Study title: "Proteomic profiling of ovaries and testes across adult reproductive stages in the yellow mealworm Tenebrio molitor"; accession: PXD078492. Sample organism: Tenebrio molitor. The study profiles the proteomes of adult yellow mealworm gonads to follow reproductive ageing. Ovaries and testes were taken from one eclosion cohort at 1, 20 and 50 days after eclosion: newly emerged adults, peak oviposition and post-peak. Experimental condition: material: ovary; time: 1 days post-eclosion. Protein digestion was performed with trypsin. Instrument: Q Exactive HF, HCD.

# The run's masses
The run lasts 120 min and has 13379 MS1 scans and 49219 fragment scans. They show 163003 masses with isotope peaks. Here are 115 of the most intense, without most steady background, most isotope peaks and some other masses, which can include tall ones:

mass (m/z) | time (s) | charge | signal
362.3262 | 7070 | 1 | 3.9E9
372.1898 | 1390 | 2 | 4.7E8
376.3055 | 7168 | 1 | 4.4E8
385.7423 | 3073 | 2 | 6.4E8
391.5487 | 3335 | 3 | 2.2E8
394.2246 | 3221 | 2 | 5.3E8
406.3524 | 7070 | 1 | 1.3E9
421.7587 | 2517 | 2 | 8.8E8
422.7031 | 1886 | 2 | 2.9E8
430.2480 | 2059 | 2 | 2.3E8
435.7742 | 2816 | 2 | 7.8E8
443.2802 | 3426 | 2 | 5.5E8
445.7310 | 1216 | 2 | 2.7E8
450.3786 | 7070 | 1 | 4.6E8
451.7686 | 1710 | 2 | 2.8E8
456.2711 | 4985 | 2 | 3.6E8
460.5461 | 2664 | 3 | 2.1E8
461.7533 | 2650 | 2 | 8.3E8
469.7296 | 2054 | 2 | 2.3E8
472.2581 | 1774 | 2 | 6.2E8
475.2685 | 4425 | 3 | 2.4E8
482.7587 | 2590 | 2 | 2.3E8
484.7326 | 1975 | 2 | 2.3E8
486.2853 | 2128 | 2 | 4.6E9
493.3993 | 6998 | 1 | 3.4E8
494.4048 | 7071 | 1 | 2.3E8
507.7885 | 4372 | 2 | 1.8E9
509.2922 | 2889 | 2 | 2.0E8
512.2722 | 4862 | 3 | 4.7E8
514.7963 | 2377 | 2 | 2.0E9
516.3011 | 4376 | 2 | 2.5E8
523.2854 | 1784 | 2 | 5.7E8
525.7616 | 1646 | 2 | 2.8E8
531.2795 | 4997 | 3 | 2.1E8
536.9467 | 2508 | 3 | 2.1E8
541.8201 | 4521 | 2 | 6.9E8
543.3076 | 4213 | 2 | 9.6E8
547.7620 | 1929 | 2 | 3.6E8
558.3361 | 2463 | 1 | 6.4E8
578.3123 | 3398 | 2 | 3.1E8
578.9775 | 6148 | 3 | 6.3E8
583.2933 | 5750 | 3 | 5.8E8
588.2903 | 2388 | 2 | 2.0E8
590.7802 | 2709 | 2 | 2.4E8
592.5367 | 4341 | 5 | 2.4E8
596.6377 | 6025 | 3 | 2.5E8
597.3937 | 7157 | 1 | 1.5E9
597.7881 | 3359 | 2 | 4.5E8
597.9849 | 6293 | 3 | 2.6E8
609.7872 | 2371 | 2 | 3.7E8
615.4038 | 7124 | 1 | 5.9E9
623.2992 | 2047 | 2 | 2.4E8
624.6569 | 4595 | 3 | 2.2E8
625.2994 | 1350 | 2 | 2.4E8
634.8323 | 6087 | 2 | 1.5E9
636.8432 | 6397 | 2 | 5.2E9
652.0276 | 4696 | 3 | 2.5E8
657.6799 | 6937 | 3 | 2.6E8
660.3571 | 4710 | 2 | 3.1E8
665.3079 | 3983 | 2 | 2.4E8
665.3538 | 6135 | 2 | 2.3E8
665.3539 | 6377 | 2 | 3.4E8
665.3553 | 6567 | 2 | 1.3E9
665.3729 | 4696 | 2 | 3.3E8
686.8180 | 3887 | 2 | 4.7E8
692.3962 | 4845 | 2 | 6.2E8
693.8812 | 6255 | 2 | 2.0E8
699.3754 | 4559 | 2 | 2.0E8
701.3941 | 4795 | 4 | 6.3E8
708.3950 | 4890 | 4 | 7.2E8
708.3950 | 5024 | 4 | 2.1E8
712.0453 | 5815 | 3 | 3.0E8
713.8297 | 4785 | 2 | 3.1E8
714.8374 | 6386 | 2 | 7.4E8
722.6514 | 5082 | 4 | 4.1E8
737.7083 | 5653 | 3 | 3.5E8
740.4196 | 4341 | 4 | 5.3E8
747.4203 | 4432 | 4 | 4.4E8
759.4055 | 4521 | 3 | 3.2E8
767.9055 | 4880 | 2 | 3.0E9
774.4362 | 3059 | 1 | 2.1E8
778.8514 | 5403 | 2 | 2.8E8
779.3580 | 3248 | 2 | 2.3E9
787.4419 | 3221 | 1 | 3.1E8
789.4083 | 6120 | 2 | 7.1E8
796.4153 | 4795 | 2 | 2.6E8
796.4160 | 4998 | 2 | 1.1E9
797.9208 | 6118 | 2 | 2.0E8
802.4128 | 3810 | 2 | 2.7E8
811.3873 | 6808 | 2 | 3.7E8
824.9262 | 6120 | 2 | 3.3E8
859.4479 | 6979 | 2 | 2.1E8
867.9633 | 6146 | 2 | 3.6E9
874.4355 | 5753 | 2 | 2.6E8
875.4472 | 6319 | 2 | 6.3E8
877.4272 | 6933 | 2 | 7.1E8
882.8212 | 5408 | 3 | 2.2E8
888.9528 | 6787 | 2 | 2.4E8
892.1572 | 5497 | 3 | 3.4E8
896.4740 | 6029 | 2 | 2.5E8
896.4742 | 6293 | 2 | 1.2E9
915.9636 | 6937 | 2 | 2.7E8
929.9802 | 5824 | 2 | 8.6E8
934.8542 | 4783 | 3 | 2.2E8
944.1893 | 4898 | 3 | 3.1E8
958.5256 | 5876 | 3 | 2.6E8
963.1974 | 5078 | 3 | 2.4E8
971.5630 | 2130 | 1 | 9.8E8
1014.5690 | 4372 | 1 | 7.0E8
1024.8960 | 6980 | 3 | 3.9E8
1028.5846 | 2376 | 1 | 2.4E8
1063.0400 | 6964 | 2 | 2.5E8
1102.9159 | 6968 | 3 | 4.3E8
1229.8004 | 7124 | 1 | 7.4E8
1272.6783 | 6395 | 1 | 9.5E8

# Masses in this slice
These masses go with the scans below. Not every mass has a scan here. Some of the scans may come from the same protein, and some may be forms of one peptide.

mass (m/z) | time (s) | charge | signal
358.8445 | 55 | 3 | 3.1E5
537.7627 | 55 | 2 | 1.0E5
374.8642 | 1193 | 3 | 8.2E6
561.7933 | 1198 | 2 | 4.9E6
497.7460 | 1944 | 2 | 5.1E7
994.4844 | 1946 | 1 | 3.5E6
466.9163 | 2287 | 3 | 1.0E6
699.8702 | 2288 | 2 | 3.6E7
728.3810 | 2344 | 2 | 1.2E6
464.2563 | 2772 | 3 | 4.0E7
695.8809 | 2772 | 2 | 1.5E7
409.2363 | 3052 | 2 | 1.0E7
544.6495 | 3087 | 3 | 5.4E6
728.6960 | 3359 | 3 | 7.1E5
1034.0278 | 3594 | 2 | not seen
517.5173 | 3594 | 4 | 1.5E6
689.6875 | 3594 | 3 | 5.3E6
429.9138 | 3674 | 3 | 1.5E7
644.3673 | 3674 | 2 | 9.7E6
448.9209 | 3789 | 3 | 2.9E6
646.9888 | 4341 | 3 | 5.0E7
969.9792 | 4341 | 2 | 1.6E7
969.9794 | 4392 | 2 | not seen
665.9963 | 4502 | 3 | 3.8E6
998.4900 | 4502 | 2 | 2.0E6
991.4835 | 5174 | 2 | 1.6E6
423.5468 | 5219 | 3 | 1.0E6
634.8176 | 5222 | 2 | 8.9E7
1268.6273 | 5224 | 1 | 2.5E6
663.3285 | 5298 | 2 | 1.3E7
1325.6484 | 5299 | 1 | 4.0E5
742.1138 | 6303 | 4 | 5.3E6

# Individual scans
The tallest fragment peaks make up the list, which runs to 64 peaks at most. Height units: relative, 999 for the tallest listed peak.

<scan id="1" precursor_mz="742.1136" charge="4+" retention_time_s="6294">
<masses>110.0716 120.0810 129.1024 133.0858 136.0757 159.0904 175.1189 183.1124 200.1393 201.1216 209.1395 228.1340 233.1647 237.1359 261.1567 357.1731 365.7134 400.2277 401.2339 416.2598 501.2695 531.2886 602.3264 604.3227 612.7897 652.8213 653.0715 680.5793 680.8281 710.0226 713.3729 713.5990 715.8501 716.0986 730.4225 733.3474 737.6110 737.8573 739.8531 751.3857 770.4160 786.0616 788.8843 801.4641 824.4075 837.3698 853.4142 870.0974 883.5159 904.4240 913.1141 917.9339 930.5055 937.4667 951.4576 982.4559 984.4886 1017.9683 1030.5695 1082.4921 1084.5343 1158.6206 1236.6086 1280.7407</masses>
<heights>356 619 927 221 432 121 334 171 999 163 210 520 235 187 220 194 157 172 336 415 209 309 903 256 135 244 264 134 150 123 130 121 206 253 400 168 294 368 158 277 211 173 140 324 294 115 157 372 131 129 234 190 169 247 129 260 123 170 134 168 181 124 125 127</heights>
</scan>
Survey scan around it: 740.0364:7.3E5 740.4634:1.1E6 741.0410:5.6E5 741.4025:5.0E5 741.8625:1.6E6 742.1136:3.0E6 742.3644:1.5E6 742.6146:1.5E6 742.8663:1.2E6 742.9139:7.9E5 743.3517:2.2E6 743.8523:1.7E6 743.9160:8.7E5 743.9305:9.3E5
Fragment matches:
175.1189 y1
416.2598 y3
531.2886 y4
602.3264 y5
730.4225 y6
365.7134 y6++
801.4641 y7
401.2339 y7++
930.5055 y8
501.2695 y9++
710.0226 y18+++
786.0616 y20+++
824.4075 y21+++
870.0974 y22+++
652.8213 y22++++
913.1141 y23+++
228.1340 b2
357.1731 b3
837.3698 b7
788.8843 b13++
853.4142 b14++
917.9339 b15++
982.4559 b16++
1017.9683 b17++
1082.4921 b18++
200.1393 a2
737.6110 precursor-NH3++++
110.0716 immonium H
653.0715 y22++++ 13C
737.8573 precursor-NH3++++ 13C
Possible peptides:
#1 NLEHDLDNIREQVEEEAEAKADIQR isolated at M+1 (prob. 0.99)

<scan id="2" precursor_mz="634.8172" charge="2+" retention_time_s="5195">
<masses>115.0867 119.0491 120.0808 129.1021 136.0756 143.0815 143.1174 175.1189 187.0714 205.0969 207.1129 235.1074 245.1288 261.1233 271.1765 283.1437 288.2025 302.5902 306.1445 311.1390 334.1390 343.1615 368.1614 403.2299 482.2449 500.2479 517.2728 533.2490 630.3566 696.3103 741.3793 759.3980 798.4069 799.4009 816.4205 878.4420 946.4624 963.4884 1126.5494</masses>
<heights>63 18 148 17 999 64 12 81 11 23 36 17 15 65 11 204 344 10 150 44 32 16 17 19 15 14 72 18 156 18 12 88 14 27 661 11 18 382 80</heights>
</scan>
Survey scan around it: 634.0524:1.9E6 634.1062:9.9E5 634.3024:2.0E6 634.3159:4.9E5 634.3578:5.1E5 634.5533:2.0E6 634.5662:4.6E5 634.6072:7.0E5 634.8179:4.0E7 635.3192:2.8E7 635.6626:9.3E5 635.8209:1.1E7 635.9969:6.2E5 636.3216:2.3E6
Fragment matches:
175.1189 y1
288.2025 y2
403.2299 y3
517.2728 y4
630.3566 y5
759.3980 y6
816.4205 y7
963.4884 y8
482.2449 y8++
1126.5494 y9
143.0815 b2
306.1445 b3
271.1765 y2-NH3
500.2479 y4-NH3
798.4069 y7-H2O
799.4009 y7-NH3
946.4624 y8-NH3
115.0867 a2
187.0714 int GE
205.0969 int FG
207.1129 int AY-CO
235.1074 int AY
283.1437 int YF-CO
311.1390 int YF
334.1390 int FGE
343.1615 int LND
368.1614 int YFG
120.0808 immonium F
136.0756 immonium Y
Possible peptides:
#1 AAYFGELNDLR (prob. 0.99)

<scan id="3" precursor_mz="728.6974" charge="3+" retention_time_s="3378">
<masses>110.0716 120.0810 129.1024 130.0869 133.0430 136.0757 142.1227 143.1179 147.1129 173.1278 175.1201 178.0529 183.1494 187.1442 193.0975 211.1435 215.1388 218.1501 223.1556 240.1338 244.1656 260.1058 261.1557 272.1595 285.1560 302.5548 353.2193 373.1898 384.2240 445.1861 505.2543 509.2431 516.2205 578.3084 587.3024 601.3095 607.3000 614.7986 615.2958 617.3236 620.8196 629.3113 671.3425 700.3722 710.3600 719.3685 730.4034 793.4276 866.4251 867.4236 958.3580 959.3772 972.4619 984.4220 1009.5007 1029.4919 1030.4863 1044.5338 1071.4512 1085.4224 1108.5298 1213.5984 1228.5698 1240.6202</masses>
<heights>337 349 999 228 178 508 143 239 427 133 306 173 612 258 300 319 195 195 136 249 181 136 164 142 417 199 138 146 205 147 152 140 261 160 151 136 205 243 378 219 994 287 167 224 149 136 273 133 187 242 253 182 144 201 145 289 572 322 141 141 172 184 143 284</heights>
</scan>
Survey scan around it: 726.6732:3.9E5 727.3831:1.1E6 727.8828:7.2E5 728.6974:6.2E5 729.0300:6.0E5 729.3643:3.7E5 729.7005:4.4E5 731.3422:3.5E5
Fragment matches:
147.1129 y1
261.1557 y2
617.3236 y5
730.4034 y6
1044.5338 y9
129.1024 b2++
793.4276 b7
1009.5007 b9
505.2543 b9++
130.0869 y1-NH3
110.0716 immonium H
Possible peptides:
#1 KKHNDAVSEMGEQIDQLNK (prob. 0.90)

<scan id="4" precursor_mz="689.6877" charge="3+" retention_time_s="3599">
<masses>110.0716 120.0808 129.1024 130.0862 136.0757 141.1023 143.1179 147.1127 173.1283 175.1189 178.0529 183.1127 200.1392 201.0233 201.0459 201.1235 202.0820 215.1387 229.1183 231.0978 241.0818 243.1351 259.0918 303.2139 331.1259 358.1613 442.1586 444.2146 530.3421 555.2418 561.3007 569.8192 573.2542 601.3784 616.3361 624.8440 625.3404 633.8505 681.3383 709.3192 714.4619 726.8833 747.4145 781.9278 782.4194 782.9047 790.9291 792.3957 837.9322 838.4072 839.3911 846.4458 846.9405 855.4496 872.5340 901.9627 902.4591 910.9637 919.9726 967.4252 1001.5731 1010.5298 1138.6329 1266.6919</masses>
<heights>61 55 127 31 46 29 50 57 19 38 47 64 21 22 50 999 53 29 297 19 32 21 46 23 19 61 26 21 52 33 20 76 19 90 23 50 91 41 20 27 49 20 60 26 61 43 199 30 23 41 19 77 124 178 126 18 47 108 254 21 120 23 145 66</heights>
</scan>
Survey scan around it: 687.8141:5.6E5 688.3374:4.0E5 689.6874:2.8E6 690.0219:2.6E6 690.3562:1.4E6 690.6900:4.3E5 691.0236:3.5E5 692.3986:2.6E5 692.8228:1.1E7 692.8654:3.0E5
Fragment matches:
147.1127 y1
303.2139 y2
530.3421 y4
601.3784 y5
714.4619 y6
872.5340 y8
1001.5731 y9
1138.6329 y10
569.8192 y10++
1266.6919 y11
633.8505 y11++
747.4145 y13++
790.9291 y14++
855.4496 y15++
919.9726 y16++
229.1183 b2
358.1613 b3
129.1024 y1-H2O
130.0862 y1-NH3
200.1392 y3-NH3++
624.8440 y11-H2O++
625.3404 y11-NH3++
781.9278 y14-H2O++
782.4194 y14-NH3++
846.4458 y15-H2O++
846.9405 y15-NH3++
910.9637 y16-H2O++
201.1235 a2
202.0820 int SN
215.1387 int TL
231.0978 int EE-CO
241.0818 int EE-H2O
243.1351 int LE
259.0918 int EE
331.1259 int ESN
110.0716 immonium H
Possible peptides:
#1 DLEESNIQHEGTLANLRK (prob. 0.99)

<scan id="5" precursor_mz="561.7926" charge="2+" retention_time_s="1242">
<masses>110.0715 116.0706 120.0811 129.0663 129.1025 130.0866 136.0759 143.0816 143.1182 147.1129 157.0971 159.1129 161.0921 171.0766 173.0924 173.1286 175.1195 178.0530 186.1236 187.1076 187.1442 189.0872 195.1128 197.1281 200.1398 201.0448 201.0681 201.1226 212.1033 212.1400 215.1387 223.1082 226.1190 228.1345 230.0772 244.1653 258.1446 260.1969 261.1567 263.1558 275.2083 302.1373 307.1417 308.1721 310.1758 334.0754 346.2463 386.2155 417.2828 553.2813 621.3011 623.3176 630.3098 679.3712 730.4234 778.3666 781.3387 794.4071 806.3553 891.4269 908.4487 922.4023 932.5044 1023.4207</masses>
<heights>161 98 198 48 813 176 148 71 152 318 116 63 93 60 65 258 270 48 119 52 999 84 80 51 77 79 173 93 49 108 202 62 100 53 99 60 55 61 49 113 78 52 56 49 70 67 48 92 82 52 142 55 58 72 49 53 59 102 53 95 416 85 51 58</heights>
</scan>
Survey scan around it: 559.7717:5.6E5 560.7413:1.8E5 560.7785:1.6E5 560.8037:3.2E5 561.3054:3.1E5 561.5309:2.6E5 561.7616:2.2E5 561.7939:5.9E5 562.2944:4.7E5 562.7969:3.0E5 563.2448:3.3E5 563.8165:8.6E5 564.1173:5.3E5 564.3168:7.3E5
Fragment matches:
147.1129 y1
275.2083 y2
346.2463 y3
417.2828 y4
794.4071 y7
908.4487 y8
215.1387 b2
129.1025 y1-H2O
130.0866 y1-NH3
258.1446 y5-NH3++
891.4269 y8-NH3
197.1281 b2-H2O
187.1442 a2
553.2813 precursor-NH3++
120.0811 immonium F
Possible peptides:
#1 TLNDFDAAKK (prob. 0.99)

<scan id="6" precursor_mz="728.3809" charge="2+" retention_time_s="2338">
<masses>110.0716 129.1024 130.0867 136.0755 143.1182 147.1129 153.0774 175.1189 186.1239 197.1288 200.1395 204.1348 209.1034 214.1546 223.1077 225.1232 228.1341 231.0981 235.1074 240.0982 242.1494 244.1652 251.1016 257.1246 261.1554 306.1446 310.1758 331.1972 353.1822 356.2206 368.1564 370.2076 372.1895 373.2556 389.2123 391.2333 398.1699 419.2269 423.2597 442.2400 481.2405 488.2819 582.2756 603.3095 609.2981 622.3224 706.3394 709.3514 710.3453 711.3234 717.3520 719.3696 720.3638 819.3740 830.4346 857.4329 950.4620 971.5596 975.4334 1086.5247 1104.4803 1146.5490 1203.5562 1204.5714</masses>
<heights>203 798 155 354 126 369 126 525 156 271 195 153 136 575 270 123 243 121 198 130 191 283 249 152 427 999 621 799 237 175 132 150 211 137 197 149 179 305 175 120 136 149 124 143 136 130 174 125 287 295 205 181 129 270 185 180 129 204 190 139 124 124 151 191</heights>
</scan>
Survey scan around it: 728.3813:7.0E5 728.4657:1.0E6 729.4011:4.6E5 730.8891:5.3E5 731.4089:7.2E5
Fragment matches: no ion series assigned
Possible peptides: unassigned

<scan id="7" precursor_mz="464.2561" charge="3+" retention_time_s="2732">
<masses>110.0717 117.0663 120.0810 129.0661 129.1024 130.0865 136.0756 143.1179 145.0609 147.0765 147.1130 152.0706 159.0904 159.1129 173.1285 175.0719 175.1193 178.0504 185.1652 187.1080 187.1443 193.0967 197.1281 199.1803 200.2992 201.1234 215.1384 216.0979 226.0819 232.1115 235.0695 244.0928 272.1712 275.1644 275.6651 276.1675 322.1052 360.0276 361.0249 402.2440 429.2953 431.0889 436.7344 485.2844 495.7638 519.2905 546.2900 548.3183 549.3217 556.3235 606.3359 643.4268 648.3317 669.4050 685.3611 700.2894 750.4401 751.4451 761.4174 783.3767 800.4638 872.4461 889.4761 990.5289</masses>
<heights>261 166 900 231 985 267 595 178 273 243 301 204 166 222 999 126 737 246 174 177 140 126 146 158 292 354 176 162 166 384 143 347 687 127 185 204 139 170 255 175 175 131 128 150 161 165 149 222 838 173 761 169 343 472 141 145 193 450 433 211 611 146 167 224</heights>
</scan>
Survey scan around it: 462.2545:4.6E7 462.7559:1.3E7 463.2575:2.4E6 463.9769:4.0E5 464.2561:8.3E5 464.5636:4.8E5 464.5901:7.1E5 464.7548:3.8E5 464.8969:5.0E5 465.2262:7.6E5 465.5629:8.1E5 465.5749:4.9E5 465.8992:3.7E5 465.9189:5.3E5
Fragment matches:
175.1193 y1
519.2905 y4
648.3317 y5
761.4174 y6
889.4761 y7
990.5289 y8
495.7638 y8++
546.2900 y9++
187.1080 b2
872.4461 y7-NH3
159.1129 a2
Possible peptides:
#1 VSLTTQLEDTKR (prob. 0.99)

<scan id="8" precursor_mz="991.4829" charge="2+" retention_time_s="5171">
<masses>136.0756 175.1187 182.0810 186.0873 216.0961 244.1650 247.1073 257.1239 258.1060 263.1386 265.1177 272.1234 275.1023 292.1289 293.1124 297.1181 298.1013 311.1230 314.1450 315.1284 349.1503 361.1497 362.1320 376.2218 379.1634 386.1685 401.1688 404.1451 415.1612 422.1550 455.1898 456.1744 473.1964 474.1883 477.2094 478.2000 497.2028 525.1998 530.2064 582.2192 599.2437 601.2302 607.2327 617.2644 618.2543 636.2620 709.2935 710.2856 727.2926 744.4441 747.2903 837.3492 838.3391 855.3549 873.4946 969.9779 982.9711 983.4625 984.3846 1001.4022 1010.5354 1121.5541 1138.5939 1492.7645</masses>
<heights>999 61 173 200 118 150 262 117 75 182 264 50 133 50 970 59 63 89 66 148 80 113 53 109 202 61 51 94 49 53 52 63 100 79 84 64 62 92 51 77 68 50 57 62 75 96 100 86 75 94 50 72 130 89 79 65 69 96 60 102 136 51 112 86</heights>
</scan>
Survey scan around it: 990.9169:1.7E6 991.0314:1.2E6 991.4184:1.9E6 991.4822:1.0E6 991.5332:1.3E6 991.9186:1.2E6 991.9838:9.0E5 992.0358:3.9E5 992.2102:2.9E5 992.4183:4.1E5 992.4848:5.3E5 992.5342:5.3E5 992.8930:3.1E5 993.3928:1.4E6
Fragment matches:
175.1187 y1
744.4441 y7
1010.5354 y9
1138.5939 y10
272.1234 b2
401.1688 b3
530.2064 b4
1121.5541 y10-NH3
982.9711 precursor-NH3++
Possible peptides:
#1 [Carbamyl]-DLEESNIQHEGTLANLR (prob. 0.35)
#2 anything else (prob. 0.65)

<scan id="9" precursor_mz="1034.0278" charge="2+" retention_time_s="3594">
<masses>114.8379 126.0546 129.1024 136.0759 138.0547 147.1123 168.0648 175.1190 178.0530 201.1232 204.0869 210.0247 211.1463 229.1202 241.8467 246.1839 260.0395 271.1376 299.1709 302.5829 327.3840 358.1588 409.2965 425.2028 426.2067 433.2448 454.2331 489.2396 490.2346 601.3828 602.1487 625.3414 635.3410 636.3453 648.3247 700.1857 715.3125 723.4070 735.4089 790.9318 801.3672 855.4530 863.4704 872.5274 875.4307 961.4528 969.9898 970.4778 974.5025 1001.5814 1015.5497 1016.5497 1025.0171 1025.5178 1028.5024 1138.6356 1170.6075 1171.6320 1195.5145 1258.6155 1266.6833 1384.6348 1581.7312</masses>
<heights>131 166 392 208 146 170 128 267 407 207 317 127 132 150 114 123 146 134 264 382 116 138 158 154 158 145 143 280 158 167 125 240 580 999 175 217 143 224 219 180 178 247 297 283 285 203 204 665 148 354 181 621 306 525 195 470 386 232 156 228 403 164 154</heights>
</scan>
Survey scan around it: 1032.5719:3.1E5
Same neutral mass as scan 4, in a different charge state and at about the same time. Shared peaks include that scan's y1, y5, y8, y9, y10, y11, y14++ and y15++.
Fragment matches:
147.1123 y1
601.3828 y5
872.5274 y8
1001.5814 y9
1138.6356 y10
1266.6833 y11
790.9318 y14++
855.4530 y15++
229.1202 b2
358.1588 b3
801.3672 b7
1195.5145 b10
129.1024 y1-H2O
625.3414 y11-NH3++
201.1232 a2
1025.0171 precursor-H2O++
1025.5178 precursor-NH3++
299.1709 int LAN
Possible peptides:
#1 DLEESNIQHEGTLANLRK (prob. 0.99)

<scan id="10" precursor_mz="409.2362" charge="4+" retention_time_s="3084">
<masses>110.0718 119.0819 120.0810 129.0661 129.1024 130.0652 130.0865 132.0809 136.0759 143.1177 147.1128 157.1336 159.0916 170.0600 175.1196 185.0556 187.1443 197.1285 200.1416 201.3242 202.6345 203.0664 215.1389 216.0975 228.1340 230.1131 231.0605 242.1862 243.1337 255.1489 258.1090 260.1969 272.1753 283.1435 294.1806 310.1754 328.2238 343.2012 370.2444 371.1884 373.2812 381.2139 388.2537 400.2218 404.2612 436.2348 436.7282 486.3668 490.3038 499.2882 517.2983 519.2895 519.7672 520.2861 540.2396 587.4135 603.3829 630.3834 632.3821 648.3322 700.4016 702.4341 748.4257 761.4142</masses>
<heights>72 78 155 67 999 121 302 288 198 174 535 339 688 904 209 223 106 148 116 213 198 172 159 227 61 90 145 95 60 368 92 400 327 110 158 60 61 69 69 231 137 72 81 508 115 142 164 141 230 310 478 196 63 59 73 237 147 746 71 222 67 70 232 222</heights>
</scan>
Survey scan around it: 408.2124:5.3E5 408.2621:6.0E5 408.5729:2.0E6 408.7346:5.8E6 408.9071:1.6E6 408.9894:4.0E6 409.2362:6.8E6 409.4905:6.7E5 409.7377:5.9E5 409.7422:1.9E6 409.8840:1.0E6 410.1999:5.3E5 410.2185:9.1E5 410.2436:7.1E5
Fragment matches:
175.1196 y1
404.2612 y3
202.6345 y3++
519.2895 y4
648.3322 y5
761.4142 y6
381.2139 y6++
242.1862 b2
436.7282 y7-H2O++
Possible peptides:
#1 IKVSLTTQ[Deamidated]LEDTKR isolated at M+1 (prob. 0.55)
#2 anything else (prob. 0.45)

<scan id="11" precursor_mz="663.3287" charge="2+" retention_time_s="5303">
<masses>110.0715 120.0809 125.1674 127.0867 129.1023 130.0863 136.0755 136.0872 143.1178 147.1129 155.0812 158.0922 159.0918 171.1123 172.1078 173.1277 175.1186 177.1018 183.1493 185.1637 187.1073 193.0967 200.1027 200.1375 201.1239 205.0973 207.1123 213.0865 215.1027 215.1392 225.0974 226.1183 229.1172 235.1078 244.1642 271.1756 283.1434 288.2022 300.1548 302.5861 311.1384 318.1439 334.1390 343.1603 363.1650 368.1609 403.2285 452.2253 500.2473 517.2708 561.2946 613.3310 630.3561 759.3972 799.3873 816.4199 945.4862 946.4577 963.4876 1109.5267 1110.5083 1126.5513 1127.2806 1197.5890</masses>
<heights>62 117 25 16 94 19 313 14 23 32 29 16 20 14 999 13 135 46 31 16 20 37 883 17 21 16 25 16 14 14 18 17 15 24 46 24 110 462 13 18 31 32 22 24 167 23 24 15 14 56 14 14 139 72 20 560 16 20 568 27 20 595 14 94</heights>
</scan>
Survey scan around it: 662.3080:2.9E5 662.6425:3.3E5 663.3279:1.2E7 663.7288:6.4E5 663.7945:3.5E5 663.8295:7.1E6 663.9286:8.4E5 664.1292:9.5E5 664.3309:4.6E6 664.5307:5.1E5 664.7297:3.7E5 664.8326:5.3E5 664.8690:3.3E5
Compared with scan 2, this peptide measures about 57.02 Da heavier. Recurring here: that scan's y2, y3, y4, y5, y6, y7, y8 and y9. Shifted by that mass: scan 2's b2 to 200.1027, b3 to 363.1650.
Fragment matches:
175.1186 y1
288.2022 y2
403.2285 y3
517.2708 y4
630.3561 y5
759.3972 y6
816.4199 y7
963.4876 y8
1126.5513 y9
1197.5890 y10
200.1027 b2
363.1650 b3
158.0922 y1-NH3
271.1756 y2-NH3
500.2473 y4-NH3
613.3310 y5-NH3
799.3873 y7-NH3
946.4577 y8-NH3
1109.5267 y9-NH3
172.1078 a2
177.1018 int FG-CO
201.1239 int DL-CO
205.0973 int FG
207.1123 int AY-CO
229.1172 int DL
235.1078 int AY
283.1434 int YF-CO
300.1548 int GEL
311.1384 int YF
334.1390 int FGE
343.1603 int LND
368.1609 int YFG
120.0809 immonium F
136.0755 immonium Y
Possible peptides:
#1 [Carbamidomethyl]-AAYFGELNDLR (prob. 0.90)

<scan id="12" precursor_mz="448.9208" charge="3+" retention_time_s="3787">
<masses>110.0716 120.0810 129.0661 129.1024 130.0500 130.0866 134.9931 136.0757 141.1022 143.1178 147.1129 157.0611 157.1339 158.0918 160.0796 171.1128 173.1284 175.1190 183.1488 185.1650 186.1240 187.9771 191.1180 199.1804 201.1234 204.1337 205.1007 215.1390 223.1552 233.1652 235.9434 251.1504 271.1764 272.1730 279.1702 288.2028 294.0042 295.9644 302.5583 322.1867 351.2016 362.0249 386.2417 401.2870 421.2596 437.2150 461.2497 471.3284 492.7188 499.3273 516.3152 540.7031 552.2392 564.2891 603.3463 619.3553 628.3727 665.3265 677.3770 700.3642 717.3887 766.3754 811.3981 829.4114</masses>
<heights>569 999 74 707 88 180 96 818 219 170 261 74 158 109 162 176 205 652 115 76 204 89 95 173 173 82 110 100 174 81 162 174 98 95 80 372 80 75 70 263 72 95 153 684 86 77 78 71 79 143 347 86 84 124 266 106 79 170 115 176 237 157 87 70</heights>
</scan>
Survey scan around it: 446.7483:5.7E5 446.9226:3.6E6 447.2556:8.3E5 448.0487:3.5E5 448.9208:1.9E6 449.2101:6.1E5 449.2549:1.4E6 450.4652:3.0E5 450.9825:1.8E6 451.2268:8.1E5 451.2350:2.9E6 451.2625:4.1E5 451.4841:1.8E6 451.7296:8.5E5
Fragment matches:
175.1190 y1
288.2028 y2
401.2870 y3
516.3152 y4
603.3463 y5
717.3887 y6
186.1240 b1
386.2417 b3
499.3273 b4
628.3727 b5
158.0918 y1-NH3
271.1764 y2-NH3
700.3642 y6-NH3
829.4114 y7-NH3
141.1022 b2-H2O++
471.3284 a4
Possible peptides:
#1 [Carbamidomethyl]-KLSIENSDLLR (prob. 0.80)
#2 anything else (prob. 0.20)

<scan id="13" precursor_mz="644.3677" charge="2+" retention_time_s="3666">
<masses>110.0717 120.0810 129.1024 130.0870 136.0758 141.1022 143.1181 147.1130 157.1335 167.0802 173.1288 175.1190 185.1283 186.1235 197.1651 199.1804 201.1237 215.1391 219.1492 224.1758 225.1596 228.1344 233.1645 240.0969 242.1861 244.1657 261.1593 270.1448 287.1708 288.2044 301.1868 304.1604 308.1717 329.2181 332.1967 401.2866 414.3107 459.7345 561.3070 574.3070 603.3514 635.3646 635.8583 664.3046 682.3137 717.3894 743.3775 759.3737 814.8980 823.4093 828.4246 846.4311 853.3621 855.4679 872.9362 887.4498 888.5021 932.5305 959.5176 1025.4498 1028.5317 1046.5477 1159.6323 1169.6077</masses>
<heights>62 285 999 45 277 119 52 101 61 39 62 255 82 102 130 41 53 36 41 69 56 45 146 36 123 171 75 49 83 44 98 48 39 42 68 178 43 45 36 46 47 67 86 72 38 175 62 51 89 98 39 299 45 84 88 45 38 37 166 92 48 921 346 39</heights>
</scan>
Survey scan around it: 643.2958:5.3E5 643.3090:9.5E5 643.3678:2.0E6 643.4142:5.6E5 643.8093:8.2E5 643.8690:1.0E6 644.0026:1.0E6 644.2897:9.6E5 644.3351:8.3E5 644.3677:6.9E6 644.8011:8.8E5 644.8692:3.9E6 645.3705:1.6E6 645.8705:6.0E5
Fragment matches:
175.1190 y1
288.2044 y2
401.2866 y3
603.3514 y5
717.3894 y6
846.4311 y7
959.5176 y8
1046.5477 y9
1159.6323 y10
242.1861 b2
329.2181 b3
887.4498 b8
828.4246 y7-H2O
1028.5317 y9-H2O
224.1758 b2-H2O
225.1596 b2-NH3
635.3646 precursor-H2O++
635.8583 precursor-NH3++
173.1288 int LS-CO
201.1237 int LS
Possible peptides:
#1 KLSIENSDLLR (prob. 0.99)

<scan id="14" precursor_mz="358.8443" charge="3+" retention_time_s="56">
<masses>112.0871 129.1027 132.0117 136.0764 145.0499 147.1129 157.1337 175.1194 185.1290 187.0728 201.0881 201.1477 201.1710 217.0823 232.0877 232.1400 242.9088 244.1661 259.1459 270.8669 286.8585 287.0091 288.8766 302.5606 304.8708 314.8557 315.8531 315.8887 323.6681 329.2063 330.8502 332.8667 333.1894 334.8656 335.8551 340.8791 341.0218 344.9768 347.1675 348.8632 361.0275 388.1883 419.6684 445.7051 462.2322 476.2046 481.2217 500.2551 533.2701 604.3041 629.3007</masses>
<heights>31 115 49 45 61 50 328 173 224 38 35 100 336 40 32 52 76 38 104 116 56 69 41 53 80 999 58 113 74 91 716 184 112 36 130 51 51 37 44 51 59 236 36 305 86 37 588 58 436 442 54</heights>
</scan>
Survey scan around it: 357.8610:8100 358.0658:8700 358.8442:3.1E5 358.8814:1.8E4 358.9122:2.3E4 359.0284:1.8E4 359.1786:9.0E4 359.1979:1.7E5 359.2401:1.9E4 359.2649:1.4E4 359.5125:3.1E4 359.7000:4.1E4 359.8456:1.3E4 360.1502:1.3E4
Fragment matches:
175.1194 y1
259.1459 y4++
323.6681 y5++
388.1883 y6++
445.7051 y7++
481.2217 y8++
185.1290 b2
500.2551 y4-NH3
629.3007 y5-NH3
157.1337 a2
112.0871 immonium R-NH3
Possible peptides:
#1 LADEEGRER (prob. 0.99)

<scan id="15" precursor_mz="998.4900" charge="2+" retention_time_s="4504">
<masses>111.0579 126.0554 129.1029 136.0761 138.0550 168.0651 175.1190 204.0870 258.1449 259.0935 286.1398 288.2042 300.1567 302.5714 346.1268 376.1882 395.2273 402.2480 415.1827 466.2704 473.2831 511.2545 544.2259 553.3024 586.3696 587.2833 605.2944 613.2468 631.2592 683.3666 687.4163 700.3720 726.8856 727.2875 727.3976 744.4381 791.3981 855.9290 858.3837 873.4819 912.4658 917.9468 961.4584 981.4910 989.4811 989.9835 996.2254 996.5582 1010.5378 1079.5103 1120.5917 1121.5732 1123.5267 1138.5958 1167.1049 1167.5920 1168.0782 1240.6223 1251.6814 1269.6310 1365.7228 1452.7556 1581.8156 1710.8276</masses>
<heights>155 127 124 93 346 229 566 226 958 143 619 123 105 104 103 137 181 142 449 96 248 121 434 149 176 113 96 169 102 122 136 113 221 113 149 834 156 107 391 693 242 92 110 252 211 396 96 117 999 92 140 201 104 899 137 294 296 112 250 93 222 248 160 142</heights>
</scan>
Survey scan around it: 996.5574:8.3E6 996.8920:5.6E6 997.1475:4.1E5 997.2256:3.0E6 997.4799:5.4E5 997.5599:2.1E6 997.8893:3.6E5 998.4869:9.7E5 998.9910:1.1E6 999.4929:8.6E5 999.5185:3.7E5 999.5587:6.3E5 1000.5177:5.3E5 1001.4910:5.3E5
Fragment matches:
175.1190 y1
288.2042 y2
402.2480 y3
473.2831 y4
586.3696 y5
687.4163 y6
744.4381 y7
873.4819 y8
1010.5378 y9
1138.5958 y10
1251.6814 y11
1365.7228 y12
683.3666 y12++
1452.7556 y13
726.8856 y13++
791.3981 y14++
1710.8276 y15
855.9290 y15++
912.4658 y16++
286.1398 b2
415.1827 b3
544.2259 b4
631.2592 b5
858.3837 b7
1120.5917 y10-H2O
1121.5732 y10-NH3
613.2468 b5-H2O
727.2875 b6-H2O
258.1449 a2
989.4811 precursor-H2O++
989.9835 precursor-NH3++
259.0935 int EE
346.1268 int EES
Possible peptides:
#1 [Carbamidomethyl]-DLEESNIQHEGTLANLR (prob. 0.90)

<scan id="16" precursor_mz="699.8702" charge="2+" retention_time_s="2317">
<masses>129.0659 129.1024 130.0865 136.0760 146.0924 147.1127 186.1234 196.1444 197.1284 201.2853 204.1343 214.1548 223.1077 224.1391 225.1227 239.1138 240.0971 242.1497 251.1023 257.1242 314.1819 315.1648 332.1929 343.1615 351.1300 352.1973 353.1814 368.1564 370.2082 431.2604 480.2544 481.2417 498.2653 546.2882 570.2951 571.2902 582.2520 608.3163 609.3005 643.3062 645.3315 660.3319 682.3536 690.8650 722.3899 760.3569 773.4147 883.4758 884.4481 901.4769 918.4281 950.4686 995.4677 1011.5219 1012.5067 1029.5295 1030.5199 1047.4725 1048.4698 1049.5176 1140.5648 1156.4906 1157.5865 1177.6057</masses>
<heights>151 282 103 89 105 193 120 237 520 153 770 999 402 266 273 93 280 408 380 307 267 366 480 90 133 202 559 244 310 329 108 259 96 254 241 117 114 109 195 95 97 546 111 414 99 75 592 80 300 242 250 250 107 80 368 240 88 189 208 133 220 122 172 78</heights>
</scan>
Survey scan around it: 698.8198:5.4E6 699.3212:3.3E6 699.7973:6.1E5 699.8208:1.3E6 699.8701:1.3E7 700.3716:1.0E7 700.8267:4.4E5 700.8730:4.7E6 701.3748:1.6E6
Fragment matches:
147.1127 y1
204.1343 y2
332.1929 y3
431.2604 y4
546.2882 y5
660.3319 y6
773.4147 y7
901.4769 y8
1029.5295 y9
1157.5865 y10
242.1497 b2
370.2082 b3
498.2653 b4
129.1024 y1-H2O
130.0865 y1-NH3
186.1234 y2-H2O
314.1819 y3-H2O
315.1648 y3-NH3
643.3062 y6-NH3
884.4481 y8-NH3
1011.5219 y9-H2O
1012.5067 y9-NH3
1140.5648 y10-NH3
570.2951 y10-H2O++
224.1391 b2-H2O
225.1227 b2-NH3
352.1973 b3-H2O
353.1814 b3-NH3
480.2544 b4-H2O
481.2417 b4-NH3
608.3163 b5-H2O
609.3005 b5-NH3
950.4686 b8-H2O
1177.6057 b10-H2O
214.1548 a2
690.8650 precursor-H2O++
257.1242 int QQ
343.1615 int LND
Possible peptides:
#1 QLQQQLNDVQGK (prob. 0.99)
Likely co-fragmented peptide: SYVESADNNEIR [z=2] - b2 251.1023, y5 645.3315, y6 760.3569, y8 918.4281, y9 1047.4725

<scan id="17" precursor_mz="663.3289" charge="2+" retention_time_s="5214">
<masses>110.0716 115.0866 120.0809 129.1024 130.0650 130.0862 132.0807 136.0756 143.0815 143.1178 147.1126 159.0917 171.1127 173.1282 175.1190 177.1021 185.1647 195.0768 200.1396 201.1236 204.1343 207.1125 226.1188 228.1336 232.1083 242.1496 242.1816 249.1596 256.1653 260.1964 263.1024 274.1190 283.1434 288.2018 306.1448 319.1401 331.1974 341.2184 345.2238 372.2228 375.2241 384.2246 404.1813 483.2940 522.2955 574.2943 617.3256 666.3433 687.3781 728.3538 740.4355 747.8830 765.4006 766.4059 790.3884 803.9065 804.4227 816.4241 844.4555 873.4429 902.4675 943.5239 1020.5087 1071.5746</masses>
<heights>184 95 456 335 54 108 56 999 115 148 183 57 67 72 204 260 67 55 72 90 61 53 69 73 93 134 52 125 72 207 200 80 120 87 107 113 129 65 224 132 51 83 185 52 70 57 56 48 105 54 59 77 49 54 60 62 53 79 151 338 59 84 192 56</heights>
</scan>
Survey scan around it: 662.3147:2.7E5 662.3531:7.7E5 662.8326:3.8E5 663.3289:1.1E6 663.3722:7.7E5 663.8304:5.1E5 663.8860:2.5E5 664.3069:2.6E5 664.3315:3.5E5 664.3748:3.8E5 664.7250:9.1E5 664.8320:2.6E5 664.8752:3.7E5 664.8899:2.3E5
Compared with scan 2, this peptide measures about 57.02 Da heavier. The peaks in common include that scan's b2, b3, y1 and y2. Moved by the same mass: that scan's y4 to 574.2943, y5 to 687.3781, y6 to 816.4241, y7 to 873.4429, y8 to 1020.5087.
Fragment matches:
175.1190 y1
288.2018 y2
574.2943 y4
687.3781 y5
816.4241 y6
873.4429 y7
1020.5087 y8
143.0815 b2
306.1448 b3
115.0866 a2
120.0809 immonium F
136.0756 immonium Y
Possible peptides:
#1 AAYFGELND[Carbamidomethyl]LR (prob. 0.70)
#2 anything else (prob. 0.30)

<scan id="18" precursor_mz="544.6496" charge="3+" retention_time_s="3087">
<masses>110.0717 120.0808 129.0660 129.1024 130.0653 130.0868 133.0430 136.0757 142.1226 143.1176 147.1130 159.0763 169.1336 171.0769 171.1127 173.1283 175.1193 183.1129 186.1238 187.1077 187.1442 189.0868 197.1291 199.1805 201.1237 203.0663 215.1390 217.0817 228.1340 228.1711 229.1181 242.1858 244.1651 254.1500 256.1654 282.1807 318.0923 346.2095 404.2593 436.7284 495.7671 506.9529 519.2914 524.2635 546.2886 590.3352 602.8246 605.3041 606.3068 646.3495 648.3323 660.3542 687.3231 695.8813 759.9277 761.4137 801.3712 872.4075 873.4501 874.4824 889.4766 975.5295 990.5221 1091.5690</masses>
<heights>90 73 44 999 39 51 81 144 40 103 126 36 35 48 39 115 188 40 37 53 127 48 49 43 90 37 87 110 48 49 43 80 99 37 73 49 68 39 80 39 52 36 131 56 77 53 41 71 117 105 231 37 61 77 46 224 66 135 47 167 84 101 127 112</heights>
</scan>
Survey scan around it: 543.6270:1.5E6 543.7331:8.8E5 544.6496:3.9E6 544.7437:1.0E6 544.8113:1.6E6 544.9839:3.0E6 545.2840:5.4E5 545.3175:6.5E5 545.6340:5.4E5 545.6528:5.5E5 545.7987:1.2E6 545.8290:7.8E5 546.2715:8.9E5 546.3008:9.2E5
Against scan 7, this peptide measures about 241.18 Da heavier. Recurring here: that scan's y1, y4, y5, y6, y7, y8, y8++ and y9++.
Fragment matches:
175.1193 y1
404.2593 y3
519.2914 y4
648.3323 y5
761.4137 y6
889.4766 y7
990.5221 y8
495.7671 y8++
1091.5690 y9
546.2886 y9++
602.8246 y10++
646.3495 y11++
695.8813 y12++
759.9277 y13++
506.9529 y13+++
242.1858 b2
436.7284 y7-NH3++
Possible peptides:
#1 IKVSLTTQLEDTKR (prob. 0.99)
Likely co-fragmented peptide: ITGNIMLAQK [z=2] - y1 147.1130, b2 215.1390, y3 346.2095, y5 590.3352, y8 874.4824, y9 975.5295

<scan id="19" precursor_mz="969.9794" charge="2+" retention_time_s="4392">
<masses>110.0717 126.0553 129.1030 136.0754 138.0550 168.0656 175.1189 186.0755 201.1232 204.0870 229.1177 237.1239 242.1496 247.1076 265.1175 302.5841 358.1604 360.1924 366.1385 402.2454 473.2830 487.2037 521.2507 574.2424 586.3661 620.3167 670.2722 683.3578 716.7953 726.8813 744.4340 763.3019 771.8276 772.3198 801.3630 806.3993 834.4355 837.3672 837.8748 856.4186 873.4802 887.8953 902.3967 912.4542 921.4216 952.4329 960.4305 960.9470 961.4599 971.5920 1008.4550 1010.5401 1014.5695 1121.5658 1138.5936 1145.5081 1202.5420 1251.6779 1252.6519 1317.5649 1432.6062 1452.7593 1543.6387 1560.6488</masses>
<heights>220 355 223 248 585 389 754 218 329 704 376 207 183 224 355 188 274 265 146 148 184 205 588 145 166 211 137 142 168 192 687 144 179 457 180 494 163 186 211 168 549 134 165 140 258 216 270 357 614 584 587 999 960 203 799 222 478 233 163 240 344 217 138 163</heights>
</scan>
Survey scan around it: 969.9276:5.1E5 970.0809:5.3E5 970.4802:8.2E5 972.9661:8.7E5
Relative to scan 15, this peptide measures about 57.02 Da lighter. Recurring here: that scan's y7, y8, y9, y10, y11, y12++, y13 and y13++. Shifted by that mass: scan 15's b2 to 229.1177, b3 to 358.1604, b4 to 487.2037, b7 to 801.3630.
Fragment matches:
175.1189 y1
402.2454 y3
473.2830 y4
586.3661 y5
744.4340 y7
873.4802 y8
1010.5401 y9
1138.5936 y10
1251.6779 y11
683.3578 y12++
1452.7593 y13
726.8813 y13++
229.1177 b2
358.1604 b3
487.2037 b4
801.3630 b7
1121.5658 y10-NH3
670.2722 b6-H2O
201.1232 a2
961.4599 precursor-NH3++
110.0717 immonium H
Possible peptides:
#1 DLEESNIQHEGTLANLR (prob. 0.99)
Likely co-fragmented peptide: YTIQDDGHSDWVSC[Carbamidomethyl]VR [z=2] - b2 265.1175, y4 521.2507, y5 620.3167, y6 806.3993, y7 921.4216, y8 1008.4550, y9 1145.5081, y10 1202.5420, y11 1317.5649, y13 1560.6488

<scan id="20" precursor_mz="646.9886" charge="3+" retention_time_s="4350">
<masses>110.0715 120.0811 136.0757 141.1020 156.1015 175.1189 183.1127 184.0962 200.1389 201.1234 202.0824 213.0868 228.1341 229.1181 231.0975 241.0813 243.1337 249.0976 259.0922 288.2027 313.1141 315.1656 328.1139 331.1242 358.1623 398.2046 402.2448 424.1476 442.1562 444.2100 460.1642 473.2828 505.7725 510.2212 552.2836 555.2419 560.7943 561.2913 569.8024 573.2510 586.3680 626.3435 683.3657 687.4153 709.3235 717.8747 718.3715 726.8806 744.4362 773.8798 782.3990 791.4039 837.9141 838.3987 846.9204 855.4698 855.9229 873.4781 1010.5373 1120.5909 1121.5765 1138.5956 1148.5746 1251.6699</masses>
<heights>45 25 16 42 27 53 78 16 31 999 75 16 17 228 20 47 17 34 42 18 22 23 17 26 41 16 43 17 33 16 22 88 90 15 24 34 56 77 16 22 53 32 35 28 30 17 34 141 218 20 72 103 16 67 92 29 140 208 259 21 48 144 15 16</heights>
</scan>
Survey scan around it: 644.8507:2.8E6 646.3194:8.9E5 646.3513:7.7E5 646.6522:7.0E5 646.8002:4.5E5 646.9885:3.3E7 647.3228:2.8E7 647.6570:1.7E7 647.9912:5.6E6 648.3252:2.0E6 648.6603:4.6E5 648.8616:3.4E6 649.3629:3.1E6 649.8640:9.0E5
Same neutral mass as scan 19, at another charge. Recurring here: that scan's y5, y7, y8, y9, y10, y11, y12++ and y13++.
Fragment matches:
175.1189 y1
288.2027 y2
402.2448 y3
473.2828 y4
586.3680 y5
687.4153 y6
744.4362 y7
873.4781 y8
1010.5373 y9
505.7725 y9++
1138.5956 y10
569.8024 y10++
1251.6699 y11
626.3435 y11++
683.3657 y12++
726.8806 y13++
791.4039 y14++
855.9229 y15++
229.1181 b2
358.1623 b3
855.4698 y8-H2O
1120.5909 y10-H2O
1121.5765 y10-NH3
560.7943 y10-H2O++
561.2913 y10-NH3++
717.8747 y13-H2O++
718.3715 y13-NH3++
782.3990 y14-H2O++
846.9204 y15-H2O++
201.1234 a2
200.1389 int NI-CO
202.0824 int SN
228.1341 int NI
231.0975 int EE-CO
241.0813 int EE-H2O
243.1337 int LE
259.0922 int EE
313.1141 int ESN-H2O
315.1656 int SNI
331.1242 int ESN
444.2100 int ESNI
460.1642 int EESN
110.0715 immonium H
Possible peptides:
#1 DLEESNIQHEGTLANLR (prob. 0.99)

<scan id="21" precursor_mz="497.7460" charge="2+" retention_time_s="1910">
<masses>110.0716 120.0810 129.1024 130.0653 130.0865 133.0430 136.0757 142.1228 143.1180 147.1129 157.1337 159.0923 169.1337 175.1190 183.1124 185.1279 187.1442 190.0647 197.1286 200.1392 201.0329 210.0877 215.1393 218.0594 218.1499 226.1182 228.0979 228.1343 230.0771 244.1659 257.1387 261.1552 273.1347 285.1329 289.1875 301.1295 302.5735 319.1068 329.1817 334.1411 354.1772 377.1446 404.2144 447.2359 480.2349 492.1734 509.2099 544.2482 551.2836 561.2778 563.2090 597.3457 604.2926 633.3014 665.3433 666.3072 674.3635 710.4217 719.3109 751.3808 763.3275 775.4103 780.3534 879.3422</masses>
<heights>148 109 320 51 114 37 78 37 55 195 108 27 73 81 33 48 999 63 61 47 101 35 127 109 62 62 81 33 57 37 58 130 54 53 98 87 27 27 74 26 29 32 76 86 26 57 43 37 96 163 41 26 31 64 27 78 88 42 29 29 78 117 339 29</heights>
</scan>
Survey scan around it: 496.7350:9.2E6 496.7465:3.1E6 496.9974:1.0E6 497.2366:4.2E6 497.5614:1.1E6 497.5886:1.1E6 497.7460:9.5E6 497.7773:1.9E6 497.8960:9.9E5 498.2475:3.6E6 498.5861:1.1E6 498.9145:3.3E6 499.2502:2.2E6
Compared with scan 5, this peptide measures about 128.09 Da lighter. Recurring here: that scan's b2 and y1. Moved by the same mass: that scan's y3 to 218.1499 (y2 here), y4 to 289.1875 (y3 here), y7 to 666.3072 (y6 here), y8 to 780.3534 (y7 here).
Fragment matches:
147.1129 y1
218.1499 y2
289.1875 y3
404.2144 y4
551.2836 y5
666.3072 y6
780.3534 y7
215.1393 b2
329.1817 b3
129.1024 y1-H2O
130.0865 y1-NH3
200.1392 y2-H2O
763.3275 y7-NH3
197.1286 b2-H2O
187.1442 a2
228.1343 int LN
230.0771 int ND
334.1411 int FDA
377.1446 int NDF
492.1734 int NDFD
120.0810 immonium F
Possible peptides:
#1 TLNDFDAAK (prob. 0.99)
Likely co-fragmented peptide: GC[Carbamidomethyl]TINWNK [z=2] - b2 218.0594, y2 261.1552, b3 319.1068, y3 447.2359, y4 561.2778, y5 674.3635, y6 775.4103

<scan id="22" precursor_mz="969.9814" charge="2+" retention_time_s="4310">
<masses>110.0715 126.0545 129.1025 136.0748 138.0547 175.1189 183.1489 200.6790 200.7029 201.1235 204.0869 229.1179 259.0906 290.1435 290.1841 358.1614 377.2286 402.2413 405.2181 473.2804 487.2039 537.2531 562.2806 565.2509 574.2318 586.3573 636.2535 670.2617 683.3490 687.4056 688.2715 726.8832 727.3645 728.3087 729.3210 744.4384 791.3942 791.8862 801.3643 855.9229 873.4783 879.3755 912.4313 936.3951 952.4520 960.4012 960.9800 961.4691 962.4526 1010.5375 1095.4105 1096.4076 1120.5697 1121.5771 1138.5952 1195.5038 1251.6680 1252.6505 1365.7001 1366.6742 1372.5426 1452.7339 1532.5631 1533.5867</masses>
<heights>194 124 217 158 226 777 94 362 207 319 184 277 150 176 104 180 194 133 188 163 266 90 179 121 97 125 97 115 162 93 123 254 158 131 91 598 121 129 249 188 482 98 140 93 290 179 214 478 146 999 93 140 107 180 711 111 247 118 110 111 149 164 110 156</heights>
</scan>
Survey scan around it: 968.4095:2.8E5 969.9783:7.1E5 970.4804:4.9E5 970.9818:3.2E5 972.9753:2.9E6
Same precursor as scan 19. Shared peaks include scan 19's y5, y7, y8, y9, y10, y11, y13 and y13++.
Fragment matches:
175.1189 y1
402.2413 y3
473.2804 y4
586.3573 y5
687.4056 y6
744.4384 y7
873.4783 y8
1010.5375 y9
1138.5952 y10
1251.6680 y11
1365.7001 y12
1452.7339 y13
726.8832 y13++
791.3942 y14++
855.9229 y15++
229.1179 b2
358.1614 b3
487.2039 b4
574.2318 b5
688.2715 b6
801.3643 b7
1195.5038 b10
1120.5697 y10-H2O
1121.5771 y10-NH3
670.2617 b6-H2O
201.1235 a2
960.9800 precursor-H2O++
961.4691 precursor-NH3++
259.0906 int EE
110.0715 immonium H
Possible peptides:
#1 DLEESNIQHEGTLANLR (prob. 0.99)

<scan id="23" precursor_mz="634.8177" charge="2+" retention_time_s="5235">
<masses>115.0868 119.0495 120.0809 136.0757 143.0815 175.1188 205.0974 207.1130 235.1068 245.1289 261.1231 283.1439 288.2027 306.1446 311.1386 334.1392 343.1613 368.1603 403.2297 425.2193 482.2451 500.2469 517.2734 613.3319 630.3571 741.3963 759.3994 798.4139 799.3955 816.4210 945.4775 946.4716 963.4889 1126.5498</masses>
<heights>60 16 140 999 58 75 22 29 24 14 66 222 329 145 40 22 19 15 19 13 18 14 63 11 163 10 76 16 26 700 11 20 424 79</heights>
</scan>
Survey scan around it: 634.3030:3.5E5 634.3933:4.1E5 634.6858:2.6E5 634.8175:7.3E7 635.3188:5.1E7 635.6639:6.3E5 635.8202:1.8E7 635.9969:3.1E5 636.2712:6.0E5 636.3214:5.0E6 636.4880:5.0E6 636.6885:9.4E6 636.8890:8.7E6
Same precursor as scan 2. The peaks in common include that scan's y3, y4, y5, y6, y7, y8, y8++ and y9.
Fragment matches:
175.1188 y1
288.2027 y2
403.2297 y3
517.2734 y4
630.3571 y5
759.3994 y6
816.4210 y7
963.4889 y8
482.2451 y8++
1126.5498 y9
143.0815 b2
306.1446 b3
500.2469 y4-NH3
613.3319 y5-NH3
798.4139 y7-H2O
799.3955 y7-NH3
945.4775 y8-H2O
115.0868 a2
205.0974 int FG
207.1130 int AY-CO
235.1068 int AY
283.1439 int YF-CO
311.1386 int YF
334.1392 int FGE
343.1613 int LND
368.1603 int YFG
120.0809 immonium F
136.0757 immonium Y
Possible peptides:
#1 AAYFGELNDLR (prob. 0.99)

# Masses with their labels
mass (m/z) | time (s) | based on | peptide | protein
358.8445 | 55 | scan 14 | LADEEGRER | Myosin heavy chain, muscle (A0A8J6HQ90)
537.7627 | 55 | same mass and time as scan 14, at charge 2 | LADEEGRER | Myosin heavy chain, muscle (A0A8J6HQ90)
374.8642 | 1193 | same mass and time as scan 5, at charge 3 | TLNDFDAAKK | Myosin heavy chain, muscle (A0A8J6HQ90)
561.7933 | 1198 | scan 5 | TLNDFDAAKK | Myosin heavy chain, muscle (A0A8J6HQ90)
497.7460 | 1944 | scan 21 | TLNDFDAAK | Myosin heavy chain, muscle (A0A8J6HQ90)
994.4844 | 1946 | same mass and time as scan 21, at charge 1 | TLNDFDAAK | Myosin heavy chain, muscle (A0A8J6HQ90)
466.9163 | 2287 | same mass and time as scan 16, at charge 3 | QLQQQLNDVQGK | Myosin heavy chain, muscle (A0A8J6HQ90)
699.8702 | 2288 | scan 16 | QLQQQLNDVQGK | Myosin heavy chain, muscle (A0A8J6HQ90)
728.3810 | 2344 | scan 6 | unknown | -
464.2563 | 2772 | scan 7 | VSLTTQLEDTKR | Myosin heavy chain, muscle (A0A8J6HQ90)
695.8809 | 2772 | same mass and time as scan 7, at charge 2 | VSLTTQLEDTKR | Myosin heavy chain, muscle (A0A8J6HQ90)
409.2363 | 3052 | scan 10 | IKVSLTTQ[Deamidated]LEDTKR isolated at M+1 (uncertain) | Myosin heavy chain, muscle (A0A8J6HQ90), if the peptide is right
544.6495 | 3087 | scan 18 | IKVSLTTQLEDTKR | Myosin heavy chain, muscle (A0A8J6HQ90)
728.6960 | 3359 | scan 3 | KKHNDAVSEMGEQIDQLNK | Myosin heavy chain, muscle (A0A8J6HQ90)
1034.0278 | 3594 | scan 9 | DLEESNIQHEGTLANLRK | Myosin heavy chain, muscle (A0A8J6HQ90)
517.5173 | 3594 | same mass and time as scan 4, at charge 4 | DLEESNIQHEGTLANLRK | Myosin heavy chain, muscle (A0A8J6HQ90)
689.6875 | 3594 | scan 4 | DLEESNIQHEGTLANLRK | Myosin heavy chain, muscle (A0A8J6HQ90)
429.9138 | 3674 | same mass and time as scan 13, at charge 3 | KLSIENSDLLR | Myosin heavy chain, muscle (A0A8J6HQ90)
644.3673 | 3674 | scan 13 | KLSIENSDLLR | Myosin heavy chain, muscle (A0A8J6HQ90)
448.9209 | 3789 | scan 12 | [Carbamidomethyl]-KLSIENSDLLR (uncertain) | Myosin heavy chain, muscle (A0A8J6HQ90), if the peptide is right
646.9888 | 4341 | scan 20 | DLEESNIQHEGTLANLR | Myosin heavy chain, muscle (A0A8J6HQ90)
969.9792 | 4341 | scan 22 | DLEESNIQHEGTLANLR | Myosin heavy chain, muscle (A0A8J6HQ90)
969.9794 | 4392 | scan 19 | DLEESNIQHEGTLANLR | Myosin heavy chain, muscle (A0A8J6HQ90)
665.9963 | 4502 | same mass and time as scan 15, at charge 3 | [Carbamidomethyl]-DLEESNIQHEGTLANLR | Myosin heavy chain, muscle (A0A8J6HQ90)
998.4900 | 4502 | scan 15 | [Carbamidomethyl]-DLEESNIQHEGTLANLR | Myosin heavy chain, muscle (A0A8J6HQ90)
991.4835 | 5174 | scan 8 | [Carbamyl]-DLEESNIQHEGTLANLR (only a guess) | Myosin heavy chain, muscle (A0A8J6HQ90), if the peptide is right
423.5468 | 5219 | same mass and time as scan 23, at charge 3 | AAYFGELNDLR | Myosin heavy chain, muscle (A0A8J6HQ90)
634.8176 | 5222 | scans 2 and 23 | AAYFGELNDLR | Myosin heavy chain, muscle (A0A8J6HQ90)
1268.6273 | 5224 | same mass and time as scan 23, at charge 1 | AAYFGELNDLR | Myosin heavy chain, muscle (A0A8J6HQ90)
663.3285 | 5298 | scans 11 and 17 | [Carbamidomethyl]-AAYFGELNDLR | Myosin heavy chain, muscle (A0A8J6HQ90)
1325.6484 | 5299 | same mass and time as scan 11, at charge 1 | [Carbamidomethyl]-AAYFGELNDLR | Myosin heavy chain, muscle (A0A8J6HQ90)
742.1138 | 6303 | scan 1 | NLEHDLDNIREQVEEEAEAKADIQR isolated at M+1 | Myosin heavy chain, muscle (A0A8J6HQ90)

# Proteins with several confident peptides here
- Scans 1, 2, 3, 4, 5, 7, 9, 11, 13, 14, 15, 16, 18, 19, 20, 21, 22 and 23: 12 peptides of Myosin heavy chain, muscle (GEV33_005107, A0A8J6HQ90). These scans cover residues 1579-1614, 1624-1634, 1653-1664, 1671-1691, 1706-1728 and 1737-1761 of its 2370 residues. Scans 8, 10, 12 and 17 may belong here too.